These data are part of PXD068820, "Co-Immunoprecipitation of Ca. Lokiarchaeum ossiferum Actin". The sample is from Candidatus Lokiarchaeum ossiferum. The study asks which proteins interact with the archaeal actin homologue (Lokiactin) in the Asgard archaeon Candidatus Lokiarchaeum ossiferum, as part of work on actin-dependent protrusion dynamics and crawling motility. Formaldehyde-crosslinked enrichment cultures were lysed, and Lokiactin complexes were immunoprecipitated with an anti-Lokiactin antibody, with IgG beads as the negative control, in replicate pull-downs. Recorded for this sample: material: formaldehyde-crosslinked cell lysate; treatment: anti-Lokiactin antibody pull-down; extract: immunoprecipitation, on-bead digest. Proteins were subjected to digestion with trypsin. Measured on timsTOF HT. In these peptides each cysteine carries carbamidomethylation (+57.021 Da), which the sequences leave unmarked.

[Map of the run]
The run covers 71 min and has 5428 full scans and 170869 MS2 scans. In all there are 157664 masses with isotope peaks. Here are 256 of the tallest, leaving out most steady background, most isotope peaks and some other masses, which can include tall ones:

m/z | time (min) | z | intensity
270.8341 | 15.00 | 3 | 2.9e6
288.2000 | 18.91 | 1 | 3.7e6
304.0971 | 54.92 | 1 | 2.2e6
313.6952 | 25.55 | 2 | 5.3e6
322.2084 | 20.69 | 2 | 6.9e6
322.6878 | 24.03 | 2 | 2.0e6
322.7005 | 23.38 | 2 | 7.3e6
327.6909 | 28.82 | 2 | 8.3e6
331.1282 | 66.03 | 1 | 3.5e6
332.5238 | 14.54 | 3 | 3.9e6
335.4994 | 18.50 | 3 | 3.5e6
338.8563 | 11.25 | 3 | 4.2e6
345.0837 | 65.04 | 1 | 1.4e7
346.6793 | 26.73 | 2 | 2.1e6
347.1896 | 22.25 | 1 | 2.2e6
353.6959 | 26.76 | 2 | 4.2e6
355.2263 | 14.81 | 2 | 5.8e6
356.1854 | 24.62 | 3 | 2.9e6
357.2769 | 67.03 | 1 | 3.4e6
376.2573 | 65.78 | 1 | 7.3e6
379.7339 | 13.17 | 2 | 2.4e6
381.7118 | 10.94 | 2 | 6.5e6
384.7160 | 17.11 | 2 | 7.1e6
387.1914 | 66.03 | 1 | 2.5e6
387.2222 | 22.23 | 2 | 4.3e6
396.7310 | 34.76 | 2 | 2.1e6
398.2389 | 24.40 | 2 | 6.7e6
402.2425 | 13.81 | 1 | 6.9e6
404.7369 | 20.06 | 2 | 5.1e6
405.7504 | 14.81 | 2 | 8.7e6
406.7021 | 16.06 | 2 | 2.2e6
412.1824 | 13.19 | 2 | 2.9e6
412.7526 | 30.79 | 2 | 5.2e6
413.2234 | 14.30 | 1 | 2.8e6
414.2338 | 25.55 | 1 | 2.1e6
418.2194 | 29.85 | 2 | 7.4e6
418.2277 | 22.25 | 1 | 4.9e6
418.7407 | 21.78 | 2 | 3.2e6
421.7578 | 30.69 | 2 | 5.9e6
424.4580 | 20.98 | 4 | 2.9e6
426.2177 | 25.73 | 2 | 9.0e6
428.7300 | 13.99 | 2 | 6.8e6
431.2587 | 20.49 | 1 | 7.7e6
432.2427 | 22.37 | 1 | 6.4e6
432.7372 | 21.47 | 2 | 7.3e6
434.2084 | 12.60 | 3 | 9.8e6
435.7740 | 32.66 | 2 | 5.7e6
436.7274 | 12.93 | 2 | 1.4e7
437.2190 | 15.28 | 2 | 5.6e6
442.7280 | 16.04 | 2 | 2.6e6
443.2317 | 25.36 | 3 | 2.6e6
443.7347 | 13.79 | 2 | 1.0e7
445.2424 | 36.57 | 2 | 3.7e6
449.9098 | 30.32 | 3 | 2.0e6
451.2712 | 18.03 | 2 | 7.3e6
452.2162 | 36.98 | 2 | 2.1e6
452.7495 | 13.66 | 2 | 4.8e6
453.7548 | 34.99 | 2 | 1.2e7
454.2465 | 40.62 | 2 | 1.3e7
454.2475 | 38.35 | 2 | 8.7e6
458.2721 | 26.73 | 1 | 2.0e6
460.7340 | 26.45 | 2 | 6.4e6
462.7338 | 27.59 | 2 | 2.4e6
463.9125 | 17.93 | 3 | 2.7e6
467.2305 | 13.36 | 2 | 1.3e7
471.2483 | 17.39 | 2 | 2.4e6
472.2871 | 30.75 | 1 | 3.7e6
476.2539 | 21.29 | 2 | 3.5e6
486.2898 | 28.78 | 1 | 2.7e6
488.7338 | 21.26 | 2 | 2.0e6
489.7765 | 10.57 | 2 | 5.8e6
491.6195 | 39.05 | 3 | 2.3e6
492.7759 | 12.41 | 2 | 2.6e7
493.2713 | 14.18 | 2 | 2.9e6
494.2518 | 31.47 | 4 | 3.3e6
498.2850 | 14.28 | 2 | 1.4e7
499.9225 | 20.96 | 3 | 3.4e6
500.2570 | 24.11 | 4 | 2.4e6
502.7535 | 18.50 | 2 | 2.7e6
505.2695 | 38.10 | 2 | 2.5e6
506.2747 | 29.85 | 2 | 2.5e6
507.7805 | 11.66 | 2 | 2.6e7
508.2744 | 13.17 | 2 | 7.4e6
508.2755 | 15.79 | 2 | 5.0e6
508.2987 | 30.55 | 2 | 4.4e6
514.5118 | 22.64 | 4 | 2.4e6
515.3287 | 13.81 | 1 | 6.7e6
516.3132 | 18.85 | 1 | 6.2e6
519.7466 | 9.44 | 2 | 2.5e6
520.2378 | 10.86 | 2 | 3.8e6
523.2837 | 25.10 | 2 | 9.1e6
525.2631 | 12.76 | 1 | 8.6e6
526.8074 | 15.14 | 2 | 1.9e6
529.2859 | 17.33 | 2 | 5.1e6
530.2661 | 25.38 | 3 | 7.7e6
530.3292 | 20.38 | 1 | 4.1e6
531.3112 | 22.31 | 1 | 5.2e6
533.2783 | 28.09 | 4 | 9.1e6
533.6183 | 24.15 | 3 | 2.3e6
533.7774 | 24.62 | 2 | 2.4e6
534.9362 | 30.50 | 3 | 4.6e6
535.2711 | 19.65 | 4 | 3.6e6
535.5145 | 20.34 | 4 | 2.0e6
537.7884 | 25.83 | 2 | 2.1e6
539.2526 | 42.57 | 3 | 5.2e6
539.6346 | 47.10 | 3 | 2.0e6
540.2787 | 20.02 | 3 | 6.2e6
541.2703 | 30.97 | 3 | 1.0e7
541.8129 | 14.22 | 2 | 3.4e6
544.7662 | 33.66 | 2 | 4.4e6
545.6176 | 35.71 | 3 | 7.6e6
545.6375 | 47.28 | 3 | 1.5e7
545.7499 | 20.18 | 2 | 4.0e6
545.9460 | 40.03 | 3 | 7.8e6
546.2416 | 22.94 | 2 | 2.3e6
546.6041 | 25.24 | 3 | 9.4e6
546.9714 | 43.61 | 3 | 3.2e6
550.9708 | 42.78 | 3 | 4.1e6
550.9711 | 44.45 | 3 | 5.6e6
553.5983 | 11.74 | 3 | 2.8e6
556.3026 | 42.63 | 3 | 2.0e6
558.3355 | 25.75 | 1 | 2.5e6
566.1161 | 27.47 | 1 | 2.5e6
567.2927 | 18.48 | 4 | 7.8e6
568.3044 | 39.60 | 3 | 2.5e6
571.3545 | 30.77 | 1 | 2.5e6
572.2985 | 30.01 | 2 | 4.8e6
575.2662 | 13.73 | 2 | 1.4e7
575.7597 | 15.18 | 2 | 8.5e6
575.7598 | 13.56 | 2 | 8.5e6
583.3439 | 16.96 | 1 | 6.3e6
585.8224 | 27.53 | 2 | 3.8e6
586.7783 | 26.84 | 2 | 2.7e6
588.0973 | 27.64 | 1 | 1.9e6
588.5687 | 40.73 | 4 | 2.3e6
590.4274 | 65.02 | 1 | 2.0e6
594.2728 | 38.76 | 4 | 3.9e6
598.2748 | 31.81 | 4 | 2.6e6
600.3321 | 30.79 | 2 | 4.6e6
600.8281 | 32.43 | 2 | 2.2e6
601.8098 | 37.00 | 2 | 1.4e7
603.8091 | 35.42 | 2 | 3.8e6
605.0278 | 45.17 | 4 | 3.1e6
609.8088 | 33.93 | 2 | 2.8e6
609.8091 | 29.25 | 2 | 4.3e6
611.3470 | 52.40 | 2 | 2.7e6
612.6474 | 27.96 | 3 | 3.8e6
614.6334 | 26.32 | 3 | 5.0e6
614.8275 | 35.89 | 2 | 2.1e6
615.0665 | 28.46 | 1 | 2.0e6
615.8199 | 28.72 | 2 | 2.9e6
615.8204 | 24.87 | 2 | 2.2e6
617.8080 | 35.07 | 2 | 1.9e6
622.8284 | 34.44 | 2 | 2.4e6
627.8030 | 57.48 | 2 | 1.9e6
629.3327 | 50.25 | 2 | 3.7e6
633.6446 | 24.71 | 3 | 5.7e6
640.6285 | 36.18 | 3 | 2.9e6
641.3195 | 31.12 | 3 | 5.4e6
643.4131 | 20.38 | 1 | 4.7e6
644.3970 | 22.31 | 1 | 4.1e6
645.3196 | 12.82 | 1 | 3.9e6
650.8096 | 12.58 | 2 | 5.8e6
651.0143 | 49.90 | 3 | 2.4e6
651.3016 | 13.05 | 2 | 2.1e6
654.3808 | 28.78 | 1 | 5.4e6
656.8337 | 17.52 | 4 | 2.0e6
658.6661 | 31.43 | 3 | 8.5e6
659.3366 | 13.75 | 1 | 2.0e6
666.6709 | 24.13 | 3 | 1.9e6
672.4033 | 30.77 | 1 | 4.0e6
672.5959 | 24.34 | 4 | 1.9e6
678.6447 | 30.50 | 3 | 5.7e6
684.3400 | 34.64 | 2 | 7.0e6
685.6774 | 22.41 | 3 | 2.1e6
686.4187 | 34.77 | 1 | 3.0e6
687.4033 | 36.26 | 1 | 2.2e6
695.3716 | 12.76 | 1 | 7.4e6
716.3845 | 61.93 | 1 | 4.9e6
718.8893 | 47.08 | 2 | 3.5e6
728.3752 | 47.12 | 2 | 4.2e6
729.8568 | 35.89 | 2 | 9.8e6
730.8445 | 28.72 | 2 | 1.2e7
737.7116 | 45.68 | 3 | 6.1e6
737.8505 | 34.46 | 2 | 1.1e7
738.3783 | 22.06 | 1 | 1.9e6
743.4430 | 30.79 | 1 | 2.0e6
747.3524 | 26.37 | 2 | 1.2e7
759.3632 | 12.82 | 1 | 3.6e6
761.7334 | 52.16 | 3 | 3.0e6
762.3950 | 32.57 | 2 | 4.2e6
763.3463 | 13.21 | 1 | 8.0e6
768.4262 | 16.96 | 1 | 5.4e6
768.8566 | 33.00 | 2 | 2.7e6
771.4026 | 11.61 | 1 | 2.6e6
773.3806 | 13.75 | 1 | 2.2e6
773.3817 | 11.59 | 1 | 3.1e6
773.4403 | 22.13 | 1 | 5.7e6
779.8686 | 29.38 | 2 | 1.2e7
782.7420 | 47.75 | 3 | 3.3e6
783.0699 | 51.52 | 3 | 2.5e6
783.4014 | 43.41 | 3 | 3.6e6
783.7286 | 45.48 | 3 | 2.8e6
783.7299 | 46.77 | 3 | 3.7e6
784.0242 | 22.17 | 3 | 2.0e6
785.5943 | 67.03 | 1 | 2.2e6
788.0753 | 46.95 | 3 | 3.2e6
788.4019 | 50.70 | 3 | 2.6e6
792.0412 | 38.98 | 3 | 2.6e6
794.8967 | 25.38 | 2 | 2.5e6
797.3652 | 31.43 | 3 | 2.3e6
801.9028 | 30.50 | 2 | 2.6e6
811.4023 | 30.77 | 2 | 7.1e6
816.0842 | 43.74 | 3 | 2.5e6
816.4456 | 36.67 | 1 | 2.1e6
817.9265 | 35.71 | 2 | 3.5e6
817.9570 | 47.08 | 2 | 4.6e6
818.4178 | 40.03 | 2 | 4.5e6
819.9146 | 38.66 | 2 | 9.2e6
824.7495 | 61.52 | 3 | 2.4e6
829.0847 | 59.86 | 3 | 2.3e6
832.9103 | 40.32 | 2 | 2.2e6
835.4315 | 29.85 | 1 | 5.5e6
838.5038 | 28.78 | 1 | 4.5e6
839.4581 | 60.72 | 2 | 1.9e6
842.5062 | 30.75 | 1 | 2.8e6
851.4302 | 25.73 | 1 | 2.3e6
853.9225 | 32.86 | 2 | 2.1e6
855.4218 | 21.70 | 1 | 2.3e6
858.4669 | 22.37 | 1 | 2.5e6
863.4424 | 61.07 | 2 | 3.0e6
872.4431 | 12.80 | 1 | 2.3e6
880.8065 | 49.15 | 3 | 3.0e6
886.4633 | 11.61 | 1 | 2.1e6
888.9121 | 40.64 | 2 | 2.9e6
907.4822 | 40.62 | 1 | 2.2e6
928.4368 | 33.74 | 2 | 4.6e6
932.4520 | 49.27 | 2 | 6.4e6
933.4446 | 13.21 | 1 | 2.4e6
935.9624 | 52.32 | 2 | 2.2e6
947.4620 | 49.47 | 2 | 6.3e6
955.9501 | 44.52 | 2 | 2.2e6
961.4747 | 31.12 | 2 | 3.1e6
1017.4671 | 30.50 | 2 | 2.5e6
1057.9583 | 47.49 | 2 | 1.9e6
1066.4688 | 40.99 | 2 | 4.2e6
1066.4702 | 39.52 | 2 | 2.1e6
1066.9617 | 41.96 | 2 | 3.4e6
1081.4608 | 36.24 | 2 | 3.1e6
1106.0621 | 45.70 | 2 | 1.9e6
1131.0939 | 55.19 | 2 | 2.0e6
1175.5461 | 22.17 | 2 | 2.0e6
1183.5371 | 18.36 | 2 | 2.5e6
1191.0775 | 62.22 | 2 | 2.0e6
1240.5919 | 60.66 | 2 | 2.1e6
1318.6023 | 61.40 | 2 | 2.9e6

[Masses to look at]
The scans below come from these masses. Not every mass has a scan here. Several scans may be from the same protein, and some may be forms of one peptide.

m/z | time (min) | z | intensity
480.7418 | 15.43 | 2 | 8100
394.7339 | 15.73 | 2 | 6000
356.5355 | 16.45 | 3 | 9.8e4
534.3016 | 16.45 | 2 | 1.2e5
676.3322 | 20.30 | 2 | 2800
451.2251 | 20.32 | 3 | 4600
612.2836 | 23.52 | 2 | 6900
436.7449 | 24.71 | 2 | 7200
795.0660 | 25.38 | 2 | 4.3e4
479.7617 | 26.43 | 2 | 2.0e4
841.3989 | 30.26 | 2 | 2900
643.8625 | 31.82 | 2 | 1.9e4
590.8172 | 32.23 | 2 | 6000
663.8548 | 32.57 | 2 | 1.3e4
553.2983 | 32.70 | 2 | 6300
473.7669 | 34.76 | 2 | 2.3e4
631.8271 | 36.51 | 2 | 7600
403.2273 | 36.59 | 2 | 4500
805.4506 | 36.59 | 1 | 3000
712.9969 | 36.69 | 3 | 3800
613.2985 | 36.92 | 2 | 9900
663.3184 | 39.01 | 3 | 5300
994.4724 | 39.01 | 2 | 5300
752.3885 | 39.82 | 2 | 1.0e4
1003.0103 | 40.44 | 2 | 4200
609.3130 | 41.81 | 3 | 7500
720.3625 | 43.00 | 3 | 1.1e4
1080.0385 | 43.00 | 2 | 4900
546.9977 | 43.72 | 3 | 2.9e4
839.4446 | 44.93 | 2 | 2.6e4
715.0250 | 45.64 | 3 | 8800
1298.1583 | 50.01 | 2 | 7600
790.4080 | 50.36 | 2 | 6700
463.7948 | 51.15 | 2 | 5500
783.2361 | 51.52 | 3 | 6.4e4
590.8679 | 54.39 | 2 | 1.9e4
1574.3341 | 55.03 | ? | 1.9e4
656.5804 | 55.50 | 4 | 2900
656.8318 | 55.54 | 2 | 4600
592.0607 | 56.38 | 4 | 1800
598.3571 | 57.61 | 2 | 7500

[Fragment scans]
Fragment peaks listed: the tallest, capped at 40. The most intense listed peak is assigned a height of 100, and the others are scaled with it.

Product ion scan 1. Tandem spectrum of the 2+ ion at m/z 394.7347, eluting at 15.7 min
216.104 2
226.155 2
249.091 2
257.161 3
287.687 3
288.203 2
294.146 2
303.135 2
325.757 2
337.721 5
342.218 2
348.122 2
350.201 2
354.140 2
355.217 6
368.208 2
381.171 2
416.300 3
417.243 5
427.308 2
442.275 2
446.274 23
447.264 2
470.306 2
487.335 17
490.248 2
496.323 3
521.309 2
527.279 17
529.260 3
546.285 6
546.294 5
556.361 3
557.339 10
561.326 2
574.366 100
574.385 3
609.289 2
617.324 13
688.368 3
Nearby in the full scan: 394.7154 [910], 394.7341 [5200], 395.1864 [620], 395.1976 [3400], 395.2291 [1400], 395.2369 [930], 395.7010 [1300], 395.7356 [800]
Best hit: DVSALRK
Certainty: 0.80
Could also be: anything else (0.20)
From: 50S ribosomal protein L7Ae (NEF87_001280, A0ABY6HNB2), if the peptide is right
Assignments:
416.300: y(3)
487.335: y(4)
574.366: y(5)
287.687: y(5)++
470.306: y(4)-NH3
556.361: y(5)-H2O
557.339: y(5)-NH3

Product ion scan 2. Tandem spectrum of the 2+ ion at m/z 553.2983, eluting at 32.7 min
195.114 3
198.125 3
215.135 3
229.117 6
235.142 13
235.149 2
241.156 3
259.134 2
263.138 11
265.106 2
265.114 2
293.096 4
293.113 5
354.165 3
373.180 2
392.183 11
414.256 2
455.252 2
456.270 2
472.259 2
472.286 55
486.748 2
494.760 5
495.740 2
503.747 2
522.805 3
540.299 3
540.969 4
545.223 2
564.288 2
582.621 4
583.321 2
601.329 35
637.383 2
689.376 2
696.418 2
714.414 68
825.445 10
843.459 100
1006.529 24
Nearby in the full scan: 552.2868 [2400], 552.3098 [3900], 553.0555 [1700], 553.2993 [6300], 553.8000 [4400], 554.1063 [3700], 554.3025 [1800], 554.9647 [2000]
Best hit: VYEIEPVTR
Certainty: 0.99
Could also be: none close
From: F420-non-reducing hydrogenase vhc subunit A (NEF87_001639, A0ABY6HPB6)
Assignments:
472.286: y(4)
601.329: y(5)
714.414: y(6)
843.459: y(7)
1006.529: y(8)
263.138: b(2)
392.183: b(3)
583.321: y(5)-H2O
825.445: y(7)-H2O
494.760: y(8)-H2O++
235.142: a(2)
293.113: int. YE

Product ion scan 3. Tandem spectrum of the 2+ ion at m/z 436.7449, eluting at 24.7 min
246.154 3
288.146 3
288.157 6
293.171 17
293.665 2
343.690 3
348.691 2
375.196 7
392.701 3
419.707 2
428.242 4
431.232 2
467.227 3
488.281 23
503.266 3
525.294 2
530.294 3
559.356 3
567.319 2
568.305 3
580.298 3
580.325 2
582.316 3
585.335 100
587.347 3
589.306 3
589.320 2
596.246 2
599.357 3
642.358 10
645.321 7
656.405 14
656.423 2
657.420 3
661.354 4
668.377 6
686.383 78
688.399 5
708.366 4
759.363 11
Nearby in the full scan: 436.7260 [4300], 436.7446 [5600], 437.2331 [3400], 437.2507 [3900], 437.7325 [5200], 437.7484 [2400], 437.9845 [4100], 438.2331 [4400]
Best hit: SVTPLEAR
Certainty: 0.99
Could also be: none close
From: DNA-directed RNA polymerase subunit beta (NEF87_002137, A0ABY6HSL7)
Assignments:
246.154: y(2)
375.196: y(3)
488.281: y(4)
585.335: y(5)
293.171: y(5)++
686.383: y(6)
343.690: y(6)++
288.157: b(3)
567.319: y(5)-H2O
568.305: y(5)-NH3
668.377: y(6)-H2O

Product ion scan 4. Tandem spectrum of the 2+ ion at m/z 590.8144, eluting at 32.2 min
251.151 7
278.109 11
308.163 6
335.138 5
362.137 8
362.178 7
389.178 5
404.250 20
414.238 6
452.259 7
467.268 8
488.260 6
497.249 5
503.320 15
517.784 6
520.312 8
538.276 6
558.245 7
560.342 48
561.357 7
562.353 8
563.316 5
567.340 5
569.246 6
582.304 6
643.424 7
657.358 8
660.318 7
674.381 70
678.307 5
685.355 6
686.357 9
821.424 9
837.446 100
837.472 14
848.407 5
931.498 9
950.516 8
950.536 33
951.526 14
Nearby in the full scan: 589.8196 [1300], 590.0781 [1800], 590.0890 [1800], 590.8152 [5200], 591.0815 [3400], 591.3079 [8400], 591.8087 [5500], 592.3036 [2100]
Best hit: ETLYNGVTGVK
Certainty: 0.99
Could also be: none close
From: DNA-directed RNA polymerase subunit beta (NEF87_002137, A0ABY6HSL7)
Assignments:
404.250: y(4)
503.320: y(5)
560.342: y(6)
674.381: y(7)
837.446: y(8)
950.536: y(9)
678.307: b(6)
657.358: y(7)-NH3
517.784: y(10)-NH3++
582.304: prec-NH3++
335.138: int. YNG

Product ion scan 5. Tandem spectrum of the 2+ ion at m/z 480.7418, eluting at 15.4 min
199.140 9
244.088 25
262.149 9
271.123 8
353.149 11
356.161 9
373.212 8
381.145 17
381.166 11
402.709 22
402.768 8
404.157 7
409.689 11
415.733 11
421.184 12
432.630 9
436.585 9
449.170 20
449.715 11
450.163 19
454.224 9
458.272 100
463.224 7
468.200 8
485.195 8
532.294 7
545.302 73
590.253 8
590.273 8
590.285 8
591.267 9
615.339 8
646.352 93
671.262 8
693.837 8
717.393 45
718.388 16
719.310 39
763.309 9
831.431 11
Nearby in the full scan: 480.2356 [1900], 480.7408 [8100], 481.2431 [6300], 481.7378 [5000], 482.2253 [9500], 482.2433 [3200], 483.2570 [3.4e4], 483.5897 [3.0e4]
Best hit: ENATSPVSR
Certainty: 0.99
Could also be: none close
From: Aminopeptidase (NEF87_003171, A0ABY6HTP2)
Assignments:
262.149: y(2)
458.272: y(4)
545.302: y(5)
646.352: y(6)
717.393: y(7)
831.431: y(8)
485.195: b(5)-H2O

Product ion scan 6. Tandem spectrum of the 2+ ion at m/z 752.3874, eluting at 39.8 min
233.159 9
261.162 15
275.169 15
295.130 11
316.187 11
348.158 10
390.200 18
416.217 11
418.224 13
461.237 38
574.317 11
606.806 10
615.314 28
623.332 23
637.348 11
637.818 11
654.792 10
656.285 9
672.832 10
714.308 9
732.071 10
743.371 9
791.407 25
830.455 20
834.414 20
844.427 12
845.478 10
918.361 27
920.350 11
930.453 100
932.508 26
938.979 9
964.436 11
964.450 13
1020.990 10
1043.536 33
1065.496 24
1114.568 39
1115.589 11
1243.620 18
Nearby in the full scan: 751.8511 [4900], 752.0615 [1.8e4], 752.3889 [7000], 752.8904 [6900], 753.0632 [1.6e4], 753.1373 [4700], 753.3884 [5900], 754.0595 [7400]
Best hit: IFEAISDNPEIQK
Certainty: 0.90
Could also be: none close
From: DNA-directed RNA polymerase subunit beta (NEF87_002137, A0ABY6HSL7)
Assignments:
275.169: y(2)
930.453: y(8)
1043.536: y(9)
1114.568: y(10)
1243.620: y(11)
261.162: b(2)
390.200: b(3)
461.237: b(4)
574.317: b(5)
743.371: prec-H2O++

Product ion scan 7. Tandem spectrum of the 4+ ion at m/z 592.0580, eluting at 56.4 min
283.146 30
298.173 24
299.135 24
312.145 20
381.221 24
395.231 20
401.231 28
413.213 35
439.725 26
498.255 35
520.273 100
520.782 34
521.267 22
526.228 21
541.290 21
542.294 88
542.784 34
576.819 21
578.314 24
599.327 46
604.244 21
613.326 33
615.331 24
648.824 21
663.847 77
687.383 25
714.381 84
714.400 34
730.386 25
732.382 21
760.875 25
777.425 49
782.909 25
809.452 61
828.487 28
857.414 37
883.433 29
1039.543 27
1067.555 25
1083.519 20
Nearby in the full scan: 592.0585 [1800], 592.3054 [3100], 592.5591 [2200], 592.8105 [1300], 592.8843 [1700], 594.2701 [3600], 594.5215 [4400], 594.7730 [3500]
Best hit: MKPIHYNLSLEPDLTAFTFK
Certainty: 0.90
Could also be: none close
From: Aminopeptidase (NEF87_003171, A0ABY6HTP2)
Assignments:
395.231: y(3)
542.294: y(4)
613.326: y(5)
714.381: y(6)
1039.543: y(9)
520.273: y(9)++
542.784: b(9)++
599.327: b(10)++
663.847: b(11)++
809.452: y(7)-H2O
760.875: b(13)-H2O++
498.255: int. PDLTA

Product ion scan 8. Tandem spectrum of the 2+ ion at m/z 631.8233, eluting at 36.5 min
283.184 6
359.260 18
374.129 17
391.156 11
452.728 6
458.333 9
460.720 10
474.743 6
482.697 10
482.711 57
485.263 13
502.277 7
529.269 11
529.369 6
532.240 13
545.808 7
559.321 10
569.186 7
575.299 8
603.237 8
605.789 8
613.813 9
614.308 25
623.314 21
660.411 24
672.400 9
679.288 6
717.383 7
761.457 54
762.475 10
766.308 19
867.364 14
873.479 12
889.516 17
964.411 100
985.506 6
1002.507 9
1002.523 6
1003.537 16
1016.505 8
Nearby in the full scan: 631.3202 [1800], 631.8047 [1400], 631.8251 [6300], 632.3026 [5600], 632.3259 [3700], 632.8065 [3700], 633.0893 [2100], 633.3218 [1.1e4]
Best hit: DGSNQTMAVVLK
Certainty: 0.99
Could also be: none close
From: Aminopeptidase (NEF87_003171, A0ABY6HTP2)
Assignments:
359.260: y(3)
458.333: y(4)
529.369: y(5)
660.411: y(6)
761.457: y(7)
889.516: y(8)
502.277: y(9)++
374.129: b(4)
603.237: b(6)
623.314: prec-NH3++

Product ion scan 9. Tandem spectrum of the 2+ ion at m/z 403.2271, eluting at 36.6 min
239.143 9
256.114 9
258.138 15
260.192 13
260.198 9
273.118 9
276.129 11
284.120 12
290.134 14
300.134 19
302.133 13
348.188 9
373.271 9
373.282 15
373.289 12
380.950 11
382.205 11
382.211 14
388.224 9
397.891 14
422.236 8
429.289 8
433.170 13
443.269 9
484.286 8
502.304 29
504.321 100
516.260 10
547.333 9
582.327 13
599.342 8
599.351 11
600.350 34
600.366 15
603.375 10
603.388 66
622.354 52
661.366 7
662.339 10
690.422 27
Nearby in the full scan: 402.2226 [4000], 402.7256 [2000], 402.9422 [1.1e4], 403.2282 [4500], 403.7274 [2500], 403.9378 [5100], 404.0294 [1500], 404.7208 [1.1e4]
Best hit: DSVMLLK
Certainty: 0.98
Could also be: none close
From: CARDB domain-containing protein (NEF87_002898, A0ABY6HSX6)
Assignments:
260.198: y(2)
373.282: y(3)
504.321: y(4)
603.388: y(5)
690.422: y(6)
302.133: b(3)
433.170: b(4)
284.120: b(3)-H2O

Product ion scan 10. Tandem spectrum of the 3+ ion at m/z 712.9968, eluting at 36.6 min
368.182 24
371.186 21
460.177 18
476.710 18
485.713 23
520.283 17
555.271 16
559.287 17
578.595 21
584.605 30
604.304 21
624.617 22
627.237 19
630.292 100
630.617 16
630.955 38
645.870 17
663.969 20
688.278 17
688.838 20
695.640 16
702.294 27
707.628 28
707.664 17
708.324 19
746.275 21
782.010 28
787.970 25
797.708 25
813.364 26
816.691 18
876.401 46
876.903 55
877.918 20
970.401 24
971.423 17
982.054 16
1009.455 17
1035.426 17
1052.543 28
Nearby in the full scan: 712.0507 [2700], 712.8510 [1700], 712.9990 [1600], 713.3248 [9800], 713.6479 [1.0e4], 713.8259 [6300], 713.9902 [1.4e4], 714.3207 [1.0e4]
Best hit: FTHPYDDFDDLSQPQRR
Certainty: 0.60
Could also be: anything else (0.40)
From: DNA-directed RNA polymerase subunit beta (NEF87_002137, A0ABY6HSL7), if the peptide is right
Assignments:
688.838: y(11)++
876.401: y(14)++
584.605: y(14)+++
630.292: y(15)+++
663.969: y(16)+++
627.237: b(10)++
876.903: y(14)++ 13C

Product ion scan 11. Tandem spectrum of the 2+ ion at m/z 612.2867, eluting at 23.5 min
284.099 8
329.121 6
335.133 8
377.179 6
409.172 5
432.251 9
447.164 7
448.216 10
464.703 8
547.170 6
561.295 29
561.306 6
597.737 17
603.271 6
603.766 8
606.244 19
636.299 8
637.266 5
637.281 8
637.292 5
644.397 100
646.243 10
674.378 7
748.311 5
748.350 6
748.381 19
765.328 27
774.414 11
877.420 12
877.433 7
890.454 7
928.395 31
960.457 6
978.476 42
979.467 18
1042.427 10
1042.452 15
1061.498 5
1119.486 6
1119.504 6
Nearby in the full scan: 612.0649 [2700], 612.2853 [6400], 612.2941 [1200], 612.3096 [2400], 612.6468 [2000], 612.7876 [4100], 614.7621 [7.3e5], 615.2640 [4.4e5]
Best hit: YGNDNVIASDR
Certainty: 0.99
Could also be: none close
From: GDP-L-fucose synthase (NEF87_000166, A0ABY6HKD3)
Assignments:
377.179: y(3)
448.216: y(4)
561.295: y(5)
774.414: y(7)
335.133: b(3)
646.243: b(6)-NH3
603.766: prec-NH3++

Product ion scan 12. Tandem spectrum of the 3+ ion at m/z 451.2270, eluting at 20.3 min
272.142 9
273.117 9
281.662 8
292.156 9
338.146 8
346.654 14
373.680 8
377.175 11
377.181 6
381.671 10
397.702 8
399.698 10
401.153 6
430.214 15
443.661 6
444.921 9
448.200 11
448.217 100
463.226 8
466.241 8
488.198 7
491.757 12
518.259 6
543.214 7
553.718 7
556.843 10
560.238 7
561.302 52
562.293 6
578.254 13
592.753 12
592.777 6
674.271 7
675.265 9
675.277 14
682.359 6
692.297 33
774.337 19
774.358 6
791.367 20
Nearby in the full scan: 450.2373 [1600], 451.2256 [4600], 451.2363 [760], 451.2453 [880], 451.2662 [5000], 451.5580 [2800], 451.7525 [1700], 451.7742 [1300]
Compared with scan 11, the neutral mass is about 128.10 Da heavier. Shared peaks include scan 11's y(3), y(4) and y(5). Shifted by that mass: that scan's b(3) to 463.226 (b(4) here).
Best hit: KYGNDNVIASDR
Certainty: 0.99
Could also be: none close
From: GDP-L-fucose synthase (NEF87_000166, A0ABY6HKD3)
Assignments:
377.175: y(3)
448.217: y(4)
561.302: y(5)
463.226: b(4)
578.254: b(5)
692.297: b(6)
346.654: b(6)++
791.367: b(7)
273.117: y(2)-NH3
560.238: b(5)-H2O
675.277: b(6)-NH3
338.146: b(6)-NH3++
774.337: b(7)-NH3

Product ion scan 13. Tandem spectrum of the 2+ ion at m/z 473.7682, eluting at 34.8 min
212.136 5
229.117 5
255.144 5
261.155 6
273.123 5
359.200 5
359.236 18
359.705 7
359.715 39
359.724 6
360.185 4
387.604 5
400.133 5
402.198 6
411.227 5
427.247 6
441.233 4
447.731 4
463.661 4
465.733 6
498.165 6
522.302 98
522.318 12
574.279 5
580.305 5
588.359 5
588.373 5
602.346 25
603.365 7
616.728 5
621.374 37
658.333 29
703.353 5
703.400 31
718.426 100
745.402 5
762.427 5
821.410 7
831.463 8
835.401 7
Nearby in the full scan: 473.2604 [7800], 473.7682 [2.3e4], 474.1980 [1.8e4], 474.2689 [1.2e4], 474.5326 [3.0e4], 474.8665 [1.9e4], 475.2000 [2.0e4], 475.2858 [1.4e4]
Best hit: EVPVYAIR
Certainty: 0.95
Could also be: none close
From: glyceraldehyde-3-phosphate dehydrogenase (NAD(P)(+)) (phosphorylating) (NEF87_004364, A0ABY6HZS9)
Assignments:
359.236: y(3)
522.302: y(4)
621.374: y(5)
718.426: y(6)
359.715: y(6)++
229.117: b(2)

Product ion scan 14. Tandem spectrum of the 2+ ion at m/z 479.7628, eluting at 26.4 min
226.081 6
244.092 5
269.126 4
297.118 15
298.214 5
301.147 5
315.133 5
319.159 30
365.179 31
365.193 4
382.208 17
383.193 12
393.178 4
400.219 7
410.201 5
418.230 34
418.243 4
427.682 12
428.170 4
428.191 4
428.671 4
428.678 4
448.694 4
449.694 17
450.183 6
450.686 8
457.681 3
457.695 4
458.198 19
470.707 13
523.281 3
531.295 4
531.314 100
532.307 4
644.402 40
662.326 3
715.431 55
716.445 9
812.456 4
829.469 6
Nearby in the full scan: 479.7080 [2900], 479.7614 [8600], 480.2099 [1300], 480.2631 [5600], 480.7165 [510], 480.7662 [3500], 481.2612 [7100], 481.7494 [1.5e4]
Best hit: ENAIIVDGK
Certainty: 0.99
Could also be: none close
From: glyceraldehyde-3-phosphate dehydrogenase (NAD(P)(+)) (phosphorylating) (NEF87_004364, A0ABY6HZS9)
Assignments:
319.159: y(3)
418.230: y(4)
531.314: y(5)
644.402: y(6)
715.431: y(7)
829.469: y(8)
244.092: b(2)
315.133: b(3)
301.147: y(3)-H2O
400.219: y(4)-H2O
812.456: y(8)-NH3
226.081: b(2)-H2O
297.118: b(3)-H2O
410.201: b(4)-H2O
523.281: b(5)-H2O
298.214: int. AII

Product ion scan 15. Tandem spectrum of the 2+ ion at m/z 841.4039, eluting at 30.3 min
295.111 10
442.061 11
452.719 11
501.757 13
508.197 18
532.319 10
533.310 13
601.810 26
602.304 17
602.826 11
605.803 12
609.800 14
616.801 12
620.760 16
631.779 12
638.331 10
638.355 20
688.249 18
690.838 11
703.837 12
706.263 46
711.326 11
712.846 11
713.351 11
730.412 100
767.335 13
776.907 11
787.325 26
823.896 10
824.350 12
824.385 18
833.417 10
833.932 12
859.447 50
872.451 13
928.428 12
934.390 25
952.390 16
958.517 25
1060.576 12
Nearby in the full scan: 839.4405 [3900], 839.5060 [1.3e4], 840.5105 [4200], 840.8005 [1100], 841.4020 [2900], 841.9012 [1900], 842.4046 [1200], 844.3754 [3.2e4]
Best hit: EQYSDTVEPTGNLTK
Certainty: 0.90
Could also be: none close
From: Gliding-motility protein MglA (NEF87_002828, A0ABY6HSR1)
Assignments:
532.319: y(5)
730.412: y(7)
859.447: y(8)
958.517: y(9)
712.846: y(13)++
508.197: b(4)
952.390: b(8)
703.837: y(13)-H2O++
706.263: b(6)-H2O
934.390: b(8)-H2O
713.351: y(13)++ 13C

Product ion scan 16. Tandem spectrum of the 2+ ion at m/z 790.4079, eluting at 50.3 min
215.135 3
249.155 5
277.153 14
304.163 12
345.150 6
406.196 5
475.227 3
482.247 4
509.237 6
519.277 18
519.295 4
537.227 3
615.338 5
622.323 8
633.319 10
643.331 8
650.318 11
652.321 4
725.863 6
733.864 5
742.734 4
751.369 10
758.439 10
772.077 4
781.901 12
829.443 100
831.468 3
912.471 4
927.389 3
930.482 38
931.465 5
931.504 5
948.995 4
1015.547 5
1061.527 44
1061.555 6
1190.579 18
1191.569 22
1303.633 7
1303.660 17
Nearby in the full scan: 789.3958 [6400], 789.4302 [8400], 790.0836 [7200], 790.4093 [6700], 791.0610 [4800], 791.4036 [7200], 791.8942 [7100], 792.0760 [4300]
Best hit: IYLEMTPVTIDER
Certainty: 0.99
Could also be: none close
From: DNA-directed RNA polymerase subunit beta (NEF87_002137, A0ABY6HSL7)
Assignments:
304.163: y(2)
633.319: y(5)
829.443: y(7)
930.482: y(8)
1061.527: y(9)
1190.579: y(10)
1303.660: y(11)
652.321: y(11)++
733.864: y(12)++
277.153: b(2)
519.277: b(4)
650.318: b(5)
751.369: b(6)
912.471: y(8)-H2O
643.331: y(11)-H2O++
249.155: a(2)
622.323: a(5)
781.901: prec-NH3++
406.196: int. YLE

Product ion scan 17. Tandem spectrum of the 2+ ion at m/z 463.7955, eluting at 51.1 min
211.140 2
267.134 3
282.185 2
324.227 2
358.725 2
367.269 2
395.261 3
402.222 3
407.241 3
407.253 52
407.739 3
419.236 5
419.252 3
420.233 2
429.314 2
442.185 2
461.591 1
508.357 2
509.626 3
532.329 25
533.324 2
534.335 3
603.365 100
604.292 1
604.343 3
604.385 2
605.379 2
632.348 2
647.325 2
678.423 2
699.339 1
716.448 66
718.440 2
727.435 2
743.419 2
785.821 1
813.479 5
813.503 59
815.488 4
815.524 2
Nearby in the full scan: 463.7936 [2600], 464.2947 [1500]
Best hit: IPIAILMR
Certainty: 0.99
Could also be: none close
From: DNA-directed RNA polymerase subunit beta (NEF87_002137, A0ABY6HSL7)
Assignments:
419.236: y(3)
532.329: y(4)
603.365: y(5)
716.448: y(6)
358.725: y(6)++
813.503: y(7)
407.253: y(7)++
324.227: b(3)
395.261: b(4)
508.357: b(5)
402.222: y(3)-NH3
367.269: a(4)

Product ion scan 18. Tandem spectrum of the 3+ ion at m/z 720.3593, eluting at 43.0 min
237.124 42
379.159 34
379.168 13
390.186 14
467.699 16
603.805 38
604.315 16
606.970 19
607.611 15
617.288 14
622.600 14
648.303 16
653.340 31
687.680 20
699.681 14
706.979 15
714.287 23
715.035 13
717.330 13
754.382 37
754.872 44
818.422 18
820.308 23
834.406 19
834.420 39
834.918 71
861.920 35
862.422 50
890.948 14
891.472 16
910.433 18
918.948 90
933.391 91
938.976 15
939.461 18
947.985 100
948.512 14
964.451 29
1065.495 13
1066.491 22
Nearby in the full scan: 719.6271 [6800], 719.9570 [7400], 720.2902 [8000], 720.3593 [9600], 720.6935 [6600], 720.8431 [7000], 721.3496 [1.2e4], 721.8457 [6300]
Best hit: TYNLSSTLTLTSTQYNSHK
Certainty: 0.90
Could also be: none close
Assignments:
648.303: y(5)
964.451: y(8)
1065.495: y(9)
834.420: y(15)++
890.948: y(16)++
947.985: y(17)++
379.159: b(3)
938.976: y(17)-H2O++
939.461: y(17)-NH3++
862.422: b(8)-H2O
237.124: a(2)
834.918: y(15)++ 13C

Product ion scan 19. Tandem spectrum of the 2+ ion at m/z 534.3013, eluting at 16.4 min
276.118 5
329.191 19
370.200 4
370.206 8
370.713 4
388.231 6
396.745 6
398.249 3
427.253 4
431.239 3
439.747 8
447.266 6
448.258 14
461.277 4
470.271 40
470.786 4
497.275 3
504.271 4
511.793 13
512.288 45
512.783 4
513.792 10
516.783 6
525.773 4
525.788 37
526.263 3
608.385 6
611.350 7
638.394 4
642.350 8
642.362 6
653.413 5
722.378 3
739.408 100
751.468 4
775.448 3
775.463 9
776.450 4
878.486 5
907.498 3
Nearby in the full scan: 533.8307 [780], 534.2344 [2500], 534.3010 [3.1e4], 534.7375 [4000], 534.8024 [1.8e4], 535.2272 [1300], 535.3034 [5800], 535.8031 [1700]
Best hit: TARPPLREQ
Certainty: 0.98
Could also be: none close
Assignments:
276.118: y(2)
739.408: y(6)
370.206: y(6)++
448.258: y(7)++
329.191: b(3)
396.745: b(7)++
722.378: y(6)-NH3
878.486: y(7)-NH3
439.747: y(7)-NH3++
388.231: b(7)-NH3++
525.788: prec-NH3++

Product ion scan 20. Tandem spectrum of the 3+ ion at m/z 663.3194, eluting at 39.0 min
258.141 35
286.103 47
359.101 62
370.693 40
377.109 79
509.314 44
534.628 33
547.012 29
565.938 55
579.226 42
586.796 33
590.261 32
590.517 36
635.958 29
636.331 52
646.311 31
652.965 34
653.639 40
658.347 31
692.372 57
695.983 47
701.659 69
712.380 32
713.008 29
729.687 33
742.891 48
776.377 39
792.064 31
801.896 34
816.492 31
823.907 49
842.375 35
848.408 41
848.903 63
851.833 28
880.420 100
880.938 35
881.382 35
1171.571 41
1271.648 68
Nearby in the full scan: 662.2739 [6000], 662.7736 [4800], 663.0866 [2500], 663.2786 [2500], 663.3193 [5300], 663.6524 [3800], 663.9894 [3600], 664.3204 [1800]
Best hit: DIDCTIVYGVNNDAYKK
Certainty: 0.90
Could also be: none close
From: glyceraldehyde-3-phosphate dehydrogenase (NAD(P)(+)) (phosphorylating) (NEF87_004364, A0ABY6HZS9)
Assignments:
509.314: y(4)
1171.571: y(10)
692.372: y(12)++
742.891: y(13)++
880.420: y(15)++

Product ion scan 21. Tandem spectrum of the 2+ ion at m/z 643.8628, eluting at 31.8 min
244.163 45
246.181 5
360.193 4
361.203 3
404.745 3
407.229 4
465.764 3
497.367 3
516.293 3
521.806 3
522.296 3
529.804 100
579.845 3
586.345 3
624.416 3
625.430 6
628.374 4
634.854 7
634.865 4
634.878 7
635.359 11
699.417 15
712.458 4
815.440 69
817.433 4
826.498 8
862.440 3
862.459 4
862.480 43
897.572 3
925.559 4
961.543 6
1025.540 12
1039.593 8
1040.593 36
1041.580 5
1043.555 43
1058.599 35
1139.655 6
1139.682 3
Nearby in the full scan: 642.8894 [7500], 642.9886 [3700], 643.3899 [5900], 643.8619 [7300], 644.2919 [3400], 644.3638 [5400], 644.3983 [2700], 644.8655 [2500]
Compared with scan 13, this peptide measures about 340.19 Da heavier. Shifted by that mass, divided by the ion's charge: scan 13's y(3) to 699.417 (y(6) here), y(4) to 862.480 (y(7) here), y(5) to 961.543 (y(8) here), y(6) to 1058.599 (y(9) here), y(6)++ to 529.804 (y(9)++ here).
Best hit: EVPVYAIRDPK
Certainty: 0.98
Could also be: none close
From: glyceraldehyde-3-phosphate dehydrogenase (NAD(P)(+)) (phosphorylating) (NEF87_004364, A0ABY6HZS9)
Assignments:
244.163: y(2)
628.374: y(5)
699.417: y(6)
862.480: y(7)
961.543: y(8)
1058.599: y(9)
529.804: y(9)++
1043.555: b(9)
1040.593: y(9)-H2O
1041.580: y(9)-NH3
1139.655: y(10)-H2O
407.229: b(4)-H2O
1025.540: b(9)-H2O
634.854: prec-H2O++
360.193: int. PVY

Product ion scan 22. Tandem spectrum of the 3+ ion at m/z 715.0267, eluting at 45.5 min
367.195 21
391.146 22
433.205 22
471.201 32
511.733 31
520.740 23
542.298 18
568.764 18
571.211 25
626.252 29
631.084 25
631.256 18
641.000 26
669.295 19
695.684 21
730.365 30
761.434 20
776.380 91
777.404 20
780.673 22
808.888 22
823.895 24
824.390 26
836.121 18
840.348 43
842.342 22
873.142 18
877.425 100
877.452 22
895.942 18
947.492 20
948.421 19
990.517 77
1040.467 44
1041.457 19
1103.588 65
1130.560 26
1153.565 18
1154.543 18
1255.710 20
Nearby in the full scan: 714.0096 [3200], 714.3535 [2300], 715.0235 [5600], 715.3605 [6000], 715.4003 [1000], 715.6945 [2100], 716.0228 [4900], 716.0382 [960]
Best hit: HSENGTVDTVIITETLDGNK
Certainty: 0.90
Could also be: none close
From: DNA-directed RNA polymerase subunit beta (NEF87_002137, A0ABY6HSL7)
Assignments:
433.205: y(4)
776.380: y(7)
877.425: y(8)
990.517: y(9)
1103.588: y(10)
626.252: b(6)
840.348: b(8)
471.201: b(9)++
1040.467: b(10)
520.740: b(10)++
1153.565: b(11)
511.733: b(10)-H2O++
568.764: b(11)-NH3++

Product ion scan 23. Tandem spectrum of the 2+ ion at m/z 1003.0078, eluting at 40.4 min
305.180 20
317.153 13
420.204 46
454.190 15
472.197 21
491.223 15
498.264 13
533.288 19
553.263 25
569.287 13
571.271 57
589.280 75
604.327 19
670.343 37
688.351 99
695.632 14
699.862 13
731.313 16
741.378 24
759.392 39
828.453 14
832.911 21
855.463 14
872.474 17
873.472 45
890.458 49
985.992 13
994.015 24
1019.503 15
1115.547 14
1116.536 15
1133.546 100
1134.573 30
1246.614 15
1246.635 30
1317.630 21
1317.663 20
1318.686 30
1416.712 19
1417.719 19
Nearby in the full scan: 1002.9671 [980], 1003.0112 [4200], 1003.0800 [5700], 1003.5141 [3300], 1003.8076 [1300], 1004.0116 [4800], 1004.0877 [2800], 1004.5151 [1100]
Best hit: ATDTTVVAINEGQTALDGTK
Certainty: 0.99
Could also be: none close
From: Methyl-accepting chemotaxis protein (NEF87_001963, A0ABY6HQQ4)
Assignments:
305.180: y(3)
420.204: y(4)
533.288: y(5)
604.327: y(6)
890.458: y(9)
1019.503: y(10)
1133.546: y(11)
1246.635: y(12)
1317.663: y(13)
1416.712: y(14)
589.280: b(6)
688.351: b(7)
759.392: b(8)
872.474: b(9)
1115.547: b(11)
1116.536: y(11)-NH3
699.862: y(14)-H2O++
472.197: b(5)-H2O
571.271: b(6)-H2O
670.343: b(7)-H2O
741.378: b(8)-H2O
994.015: prec-H2O++
1417.719: y(14) 13C

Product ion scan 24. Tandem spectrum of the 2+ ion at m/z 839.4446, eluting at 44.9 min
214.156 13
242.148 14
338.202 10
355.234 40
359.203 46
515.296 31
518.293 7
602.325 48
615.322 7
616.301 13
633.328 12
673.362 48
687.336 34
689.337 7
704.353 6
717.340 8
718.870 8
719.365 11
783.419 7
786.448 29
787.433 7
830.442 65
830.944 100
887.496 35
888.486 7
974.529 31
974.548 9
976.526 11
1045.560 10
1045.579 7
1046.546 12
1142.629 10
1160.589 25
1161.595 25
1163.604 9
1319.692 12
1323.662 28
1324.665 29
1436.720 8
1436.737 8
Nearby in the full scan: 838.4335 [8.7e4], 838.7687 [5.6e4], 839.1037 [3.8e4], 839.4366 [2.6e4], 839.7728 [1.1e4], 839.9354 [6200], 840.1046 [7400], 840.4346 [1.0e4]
Best hit: GLIYWASTLASGVPSR
Certainty: 0.75
Could also be: anything else (0.25)
Assignments:
359.203: y(3)
515.296: y(5)
602.325: y(6)
673.362: y(7)
786.448: y(8)
887.496: y(9)
974.529: y(10)
1045.560: y(11)
633.328: b(5)
1163.604: b(11)
1319.692: b(13)
689.337: y(13)-NH3++
615.322: b(5)-H2O
830.442: prec-H2O++
830.944: prec-NH3++

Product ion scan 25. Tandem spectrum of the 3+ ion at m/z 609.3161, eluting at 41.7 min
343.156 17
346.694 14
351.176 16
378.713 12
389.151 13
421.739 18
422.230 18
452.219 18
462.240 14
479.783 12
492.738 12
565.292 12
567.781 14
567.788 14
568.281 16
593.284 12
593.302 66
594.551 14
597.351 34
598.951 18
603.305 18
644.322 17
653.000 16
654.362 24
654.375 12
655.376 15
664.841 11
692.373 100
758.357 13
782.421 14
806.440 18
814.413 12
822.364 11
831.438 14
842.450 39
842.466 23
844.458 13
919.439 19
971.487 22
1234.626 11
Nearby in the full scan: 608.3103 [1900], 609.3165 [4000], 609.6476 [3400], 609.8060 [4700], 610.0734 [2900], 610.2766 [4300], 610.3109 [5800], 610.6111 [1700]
Best hit: HNVEIVYESTGFFRK
Certainty: 0.99
Could also be: none close
From: glyceraldehyde-3-phosphate dehydrogenase (NAD(P)(+)) (phosphorylating) (NEF87_004364, A0ABY6HZS9)
Assignments:
597.351: y(4)
654.375: y(5)
842.450: y(7)
971.487: y(8)
567.781: y(9)++
351.176: b(3)
593.302: b(5)
692.373: b(6)
346.694: b(6)++
492.738: b(8)++
664.841: y(11)-H2O++
603.305: prec-H2O+++
568.281: y(9)++ 13C

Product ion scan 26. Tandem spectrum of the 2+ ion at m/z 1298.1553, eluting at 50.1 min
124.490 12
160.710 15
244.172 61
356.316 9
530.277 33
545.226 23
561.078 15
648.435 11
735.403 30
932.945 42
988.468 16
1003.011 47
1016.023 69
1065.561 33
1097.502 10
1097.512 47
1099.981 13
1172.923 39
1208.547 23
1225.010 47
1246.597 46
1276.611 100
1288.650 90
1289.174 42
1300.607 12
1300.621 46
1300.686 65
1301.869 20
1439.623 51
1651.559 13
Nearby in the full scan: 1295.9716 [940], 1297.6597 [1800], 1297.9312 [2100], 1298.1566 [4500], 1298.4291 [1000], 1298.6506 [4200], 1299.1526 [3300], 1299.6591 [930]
Best hit: unassigned

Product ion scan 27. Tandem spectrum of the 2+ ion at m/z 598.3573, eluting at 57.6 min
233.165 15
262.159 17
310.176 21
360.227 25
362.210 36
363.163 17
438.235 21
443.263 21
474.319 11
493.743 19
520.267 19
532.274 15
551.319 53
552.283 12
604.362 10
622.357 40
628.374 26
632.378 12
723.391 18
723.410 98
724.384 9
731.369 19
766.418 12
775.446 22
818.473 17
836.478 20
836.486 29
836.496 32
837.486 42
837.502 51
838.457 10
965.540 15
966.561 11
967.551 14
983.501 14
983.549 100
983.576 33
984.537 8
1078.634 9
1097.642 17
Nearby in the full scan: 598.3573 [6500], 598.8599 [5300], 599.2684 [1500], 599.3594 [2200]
Best hit: VLFLTALGAYK
Certainty: 0.99
Could also be: none close
From: Aminopeptidase (NEF87_003171, A0ABY6HTP2)
Assignments:
310.176: y(2)
438.235: y(4)
551.319: y(5)
622.357: y(6)
723.410: y(7)
362.210: y(7)++
836.486: y(8)
983.549: y(9)
360.227: b(3)
818.473: y(8)-H2O
965.540: y(9)-H2O
1078.634: y(10)-H2O

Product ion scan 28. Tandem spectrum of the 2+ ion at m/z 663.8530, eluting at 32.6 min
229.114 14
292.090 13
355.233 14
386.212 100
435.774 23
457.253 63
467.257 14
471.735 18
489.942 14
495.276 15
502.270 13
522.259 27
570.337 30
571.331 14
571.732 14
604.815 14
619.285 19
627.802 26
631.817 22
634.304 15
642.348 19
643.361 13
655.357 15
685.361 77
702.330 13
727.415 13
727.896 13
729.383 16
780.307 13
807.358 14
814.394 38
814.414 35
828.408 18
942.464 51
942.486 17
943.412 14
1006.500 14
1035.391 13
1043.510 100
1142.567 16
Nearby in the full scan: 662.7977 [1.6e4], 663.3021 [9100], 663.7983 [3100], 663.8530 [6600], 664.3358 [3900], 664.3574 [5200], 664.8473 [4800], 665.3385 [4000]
Best hit: ALVTQEDLAPNR
Certainty: 0.99
Could also be: none close
From: DNA-directed RNA polymerase subunit beta (NEF87_002137, A0ABY6HSL7)
Assignments:
386.212: y(3)
457.253: y(4)
570.337: y(5)
685.361: y(6)
814.414: y(7)
942.464: y(8)
471.735: y(8)++
1043.510: y(9)
522.259: y(9)++
1142.567: y(10)
642.348: b(6)

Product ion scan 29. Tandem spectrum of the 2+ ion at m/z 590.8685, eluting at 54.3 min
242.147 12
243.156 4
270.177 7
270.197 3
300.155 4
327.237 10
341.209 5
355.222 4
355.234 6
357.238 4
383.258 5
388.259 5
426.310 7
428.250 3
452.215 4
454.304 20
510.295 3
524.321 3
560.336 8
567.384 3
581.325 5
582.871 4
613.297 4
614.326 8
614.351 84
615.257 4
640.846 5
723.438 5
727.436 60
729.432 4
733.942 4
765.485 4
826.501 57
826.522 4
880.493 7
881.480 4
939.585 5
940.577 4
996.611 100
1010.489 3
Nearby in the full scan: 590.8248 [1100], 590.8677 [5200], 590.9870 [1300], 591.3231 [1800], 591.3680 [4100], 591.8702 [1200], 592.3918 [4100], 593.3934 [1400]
Best hit: AIGLVIPELAGK
Certainty: 0.99
Could also be: none close
From: glyceraldehyde-3-phosphate dehydrogenase (NAD(P)(+)) (phosphorylating) (NEF87_004364, A0ABY6HZS9)
Assignments:
388.259: y(4)
614.351: y(6)
727.436: y(7)
826.501: y(8)
939.585: y(9)
996.611: y(10)
242.147: b(3)
355.234: b(4)
454.304: b(5)
567.384: b(6)
355.222: y(7)-H2O++
327.237: a(4)
426.310: a(5)

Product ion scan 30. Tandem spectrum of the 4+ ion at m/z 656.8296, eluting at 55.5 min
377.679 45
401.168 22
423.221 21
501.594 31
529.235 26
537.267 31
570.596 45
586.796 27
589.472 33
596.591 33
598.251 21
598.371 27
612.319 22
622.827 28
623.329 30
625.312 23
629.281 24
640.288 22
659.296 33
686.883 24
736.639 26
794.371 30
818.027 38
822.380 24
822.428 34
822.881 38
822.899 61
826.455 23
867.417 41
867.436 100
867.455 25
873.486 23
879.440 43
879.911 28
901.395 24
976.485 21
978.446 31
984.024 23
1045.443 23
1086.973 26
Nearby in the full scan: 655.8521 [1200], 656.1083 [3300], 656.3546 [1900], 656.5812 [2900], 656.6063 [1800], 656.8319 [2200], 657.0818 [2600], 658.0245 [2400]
Best hit: no reliable match

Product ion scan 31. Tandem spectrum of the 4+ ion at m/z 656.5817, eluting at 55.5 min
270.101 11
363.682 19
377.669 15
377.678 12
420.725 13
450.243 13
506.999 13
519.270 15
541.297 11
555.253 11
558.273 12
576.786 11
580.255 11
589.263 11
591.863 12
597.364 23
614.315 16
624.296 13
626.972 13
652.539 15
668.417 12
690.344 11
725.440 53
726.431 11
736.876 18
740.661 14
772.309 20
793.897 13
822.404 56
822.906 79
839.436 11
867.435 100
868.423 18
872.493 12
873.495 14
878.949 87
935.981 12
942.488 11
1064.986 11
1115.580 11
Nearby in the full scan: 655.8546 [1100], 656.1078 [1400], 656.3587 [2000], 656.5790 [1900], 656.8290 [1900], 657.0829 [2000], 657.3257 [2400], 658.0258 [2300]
Best hit: YHDAGLPLIGDDLQDQFGATIVHK
Certainty: 0.90
Could also be: none close
From: Myo-inositol-1-phosphate synthase GAPDH-like domain-containing protein (NEF87_000715, A0ABY6HLP1)
Assignments:
597.364: y(5)
668.417: y(6)
725.440: y(7)
872.493: y(8)
1115.580: y(10)
793.897: y(14)++
822.404: y(15)++
878.949: y(16)++
377.678: b(7)++
867.435: b(8)
519.270: b(10)++
576.786: b(11)++
839.436: a(8)
822.906: y(15)++ 13C

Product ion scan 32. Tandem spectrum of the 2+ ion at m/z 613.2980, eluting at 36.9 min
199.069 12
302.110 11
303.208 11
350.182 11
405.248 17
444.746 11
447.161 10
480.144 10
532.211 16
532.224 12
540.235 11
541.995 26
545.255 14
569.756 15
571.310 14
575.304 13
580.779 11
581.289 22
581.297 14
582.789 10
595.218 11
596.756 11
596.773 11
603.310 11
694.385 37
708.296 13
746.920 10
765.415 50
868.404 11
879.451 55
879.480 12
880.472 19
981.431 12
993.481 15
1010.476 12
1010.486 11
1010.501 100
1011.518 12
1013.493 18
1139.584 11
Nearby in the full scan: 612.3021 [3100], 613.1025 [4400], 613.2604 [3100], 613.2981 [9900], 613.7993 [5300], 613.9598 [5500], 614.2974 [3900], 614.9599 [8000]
Best hit: SQMNALDYVGK
Certainty: 0.99
Could also be: none close
From: DNA-directed RNA polymerase subunit beta (NEF87_002137, A0ABY6HSL7)
Assignments:
303.208: y(3)
581.297: y(5)
694.385: y(6)
765.415: y(7)
879.451: y(8)
1010.501: y(9)
532.224: b(5)
993.481: y(9)-NH3
199.069: b(2)-NH3

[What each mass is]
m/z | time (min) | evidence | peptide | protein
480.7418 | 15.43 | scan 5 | ENATSPVSR | Aminopeptidase (A0ABY6HTP2)
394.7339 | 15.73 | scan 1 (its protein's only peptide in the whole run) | DVSALRK (uncertain) | 50S ribosomal protein L7Ae (A0ABY6HNB2), if the peptide is right (rests on one peptide)
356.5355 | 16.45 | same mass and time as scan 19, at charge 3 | TARPPLREQ | -
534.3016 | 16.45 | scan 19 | TARPPLREQ | -
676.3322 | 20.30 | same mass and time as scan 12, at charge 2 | KYGNDNVIASDR | GDP-L-fucose synthase (A0ABY6HKD3)
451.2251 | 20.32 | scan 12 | KYGNDNVIASDR | GDP-L-fucose synthase (A0ABY6HKD3)
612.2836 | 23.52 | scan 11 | YGNDNVIASDR | GDP-L-fucose synthase (A0ABY6HKD3)
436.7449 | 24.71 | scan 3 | SVTPLEAR | DNA-directed RNA polymerase subunit beta (A0ABY6HSL7)
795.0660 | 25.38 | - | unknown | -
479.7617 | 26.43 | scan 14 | ENAIIVDGK | glyceraldehyde-3-phosphate dehydrogenase (NAD(P)(+)) (phosphorylating) (A0ABY6HZS9)
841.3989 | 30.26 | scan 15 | EQYSDTVEPTGNLTK | Gliding-motility protein MglA (A0ABY6HSR1)
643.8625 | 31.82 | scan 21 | EVPVYAIRDPK | glyceraldehyde-3-phosphate dehydrogenase (NAD(P)(+)) (phosphorylating) (A0ABY6HZS9)
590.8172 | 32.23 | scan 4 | ETLYNGVTGVK | DNA-directed RNA polymerase subunit beta (A0ABY6HSL7)
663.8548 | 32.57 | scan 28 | ALVTQEDLAPNR | DNA-directed RNA polymerase subunit beta (A0ABY6HSL7)
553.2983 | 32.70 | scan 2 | VYEIEPVTR | F420-non-reducing hydrogenase vhc subunit A (A0ABY6HPB6)
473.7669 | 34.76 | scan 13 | EVPVYAIR | glyceraldehyde-3-phosphate dehydrogenase (NAD(P)(+)) (phosphorylating) (A0ABY6HZS9)
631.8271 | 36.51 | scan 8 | DGSNQTMAVVLK | Aminopeptidase (A0ABY6HTP2)
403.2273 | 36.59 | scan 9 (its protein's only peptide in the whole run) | DSVMLLK | CARDB domain-containing protein (A0ABY6HSX6) (rests on one peptide)
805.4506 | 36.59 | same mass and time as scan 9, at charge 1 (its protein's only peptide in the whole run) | DSVMLLK | CARDB domain-containing protein (A0ABY6HSX6) (rests on one peptide)
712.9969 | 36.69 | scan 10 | FTHPYDDFDDLSQPQRR (uncertain) | DNA-directed RNA polymerase subunit beta (A0ABY6HSL7), if the peptide is right
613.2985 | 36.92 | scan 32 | SQMNALDYVGK | DNA-directed RNA polymerase subunit beta (A0ABY6HSL7)
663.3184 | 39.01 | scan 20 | DIDCTIVYGVNNDAYKK | glyceraldehyde-3-phosphate dehydrogenase (NAD(P)(+)) (phosphorylating) (A0ABY6HZS9)
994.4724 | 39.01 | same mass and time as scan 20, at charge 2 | DIDCTIVYGVNNDAYKK | glyceraldehyde-3-phosphate dehydrogenase (NAD(P)(+)) (phosphorylating) (A0ABY6HZS9)
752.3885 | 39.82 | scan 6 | IFEAISDNPEIQK | DNA-directed RNA polymerase subunit beta (A0ABY6HSL7)
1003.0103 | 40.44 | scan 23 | ATDTTVVAINEGQTALDGTK | Methyl-accepting chemotaxis protein (A0ABY6HQQ4)
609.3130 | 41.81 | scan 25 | HNVEIVYESTGFFRK | glyceraldehyde-3-phosphate dehydrogenase (NAD(P)(+)) (phosphorylating) (A0ABY6HZS9)
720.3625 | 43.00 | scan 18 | TYNLSSTLTLTSTQYNSHK | -
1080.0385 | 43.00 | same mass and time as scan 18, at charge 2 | TYNLSSTLTLTSTQYNSHK | -
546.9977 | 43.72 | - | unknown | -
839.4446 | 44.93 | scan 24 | GLIYWASTLASGVPSR (uncertain) | -
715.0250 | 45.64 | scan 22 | HSENGTVDTVIITETLDGNK | DNA-directed RNA polymerase subunit beta (A0ABY6HSL7)
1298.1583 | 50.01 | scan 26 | unknown | -
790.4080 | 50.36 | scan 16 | IYLEMTPVTIDER | DNA-directed RNA polymerase subunit beta (A0ABY6HSL7)
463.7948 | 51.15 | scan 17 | IPIAILMR | DNA-directed RNA polymerase subunit beta (A0ABY6HSL7)
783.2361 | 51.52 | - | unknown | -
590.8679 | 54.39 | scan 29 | AIGLVIPELAGK | glyceraldehyde-3-phosphate dehydrogenase (NAD(P)(+)) (phosphorylating) (A0ABY6HZS9)
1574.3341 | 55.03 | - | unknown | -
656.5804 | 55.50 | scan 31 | YHDAGLPLIGDDLQDQFGATIVHK | Myo-inositol-1-phosphate synthase GAPDH-like domain-containing protein (A0ABY6HLP1)
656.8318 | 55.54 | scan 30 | unknown | -
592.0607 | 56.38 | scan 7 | MKPIHYNLSLEPDLTAFTFK | Aminopeptidase (A0ABY6HTP2)
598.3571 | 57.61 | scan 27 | VLFLTALGAYK | Aminopeptidase (A0ABY6HTP2)

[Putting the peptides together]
- Scans 3, 4, 6, 16, 17, 22, 28 and 32: 8 peptides of DNA-directed RNA polymerase subunit beta (NEF87_002137, A0ABY6HSL7). These scans cover residues 87-94, 104-116, 175-186, 236-243, 253-265, 286-296, 852-871 and 979-989 of its 1130 residues. Scan 10 may belong here too.
- Scans 5, 7, 8 and 27: 4 peptides of Aminopeptidase (NEF87_003171, A0ABY6HTP2). These scans cover residues 1-20, 53-61, 484-495 and 706-716 of its 827 residues.
- Scans 11 and 12: 2 peptides of GDP-L-fucose synthase (NEF87_000166, A0ABY6HKD3). These scans cover residues 24-35 of its 316 residues.
- Scans 13, 14, 20, 21, 25 and 29: 6 peptides of glyceraldehyde-3-phosphate dehydrogenase (NAD(P)(+)) (phosphorylating) (NEF87_004364, A0ABY6HZS9). These scans cover residues 62-81, 88-102, 127-143 and 217-228 of its 332 residues.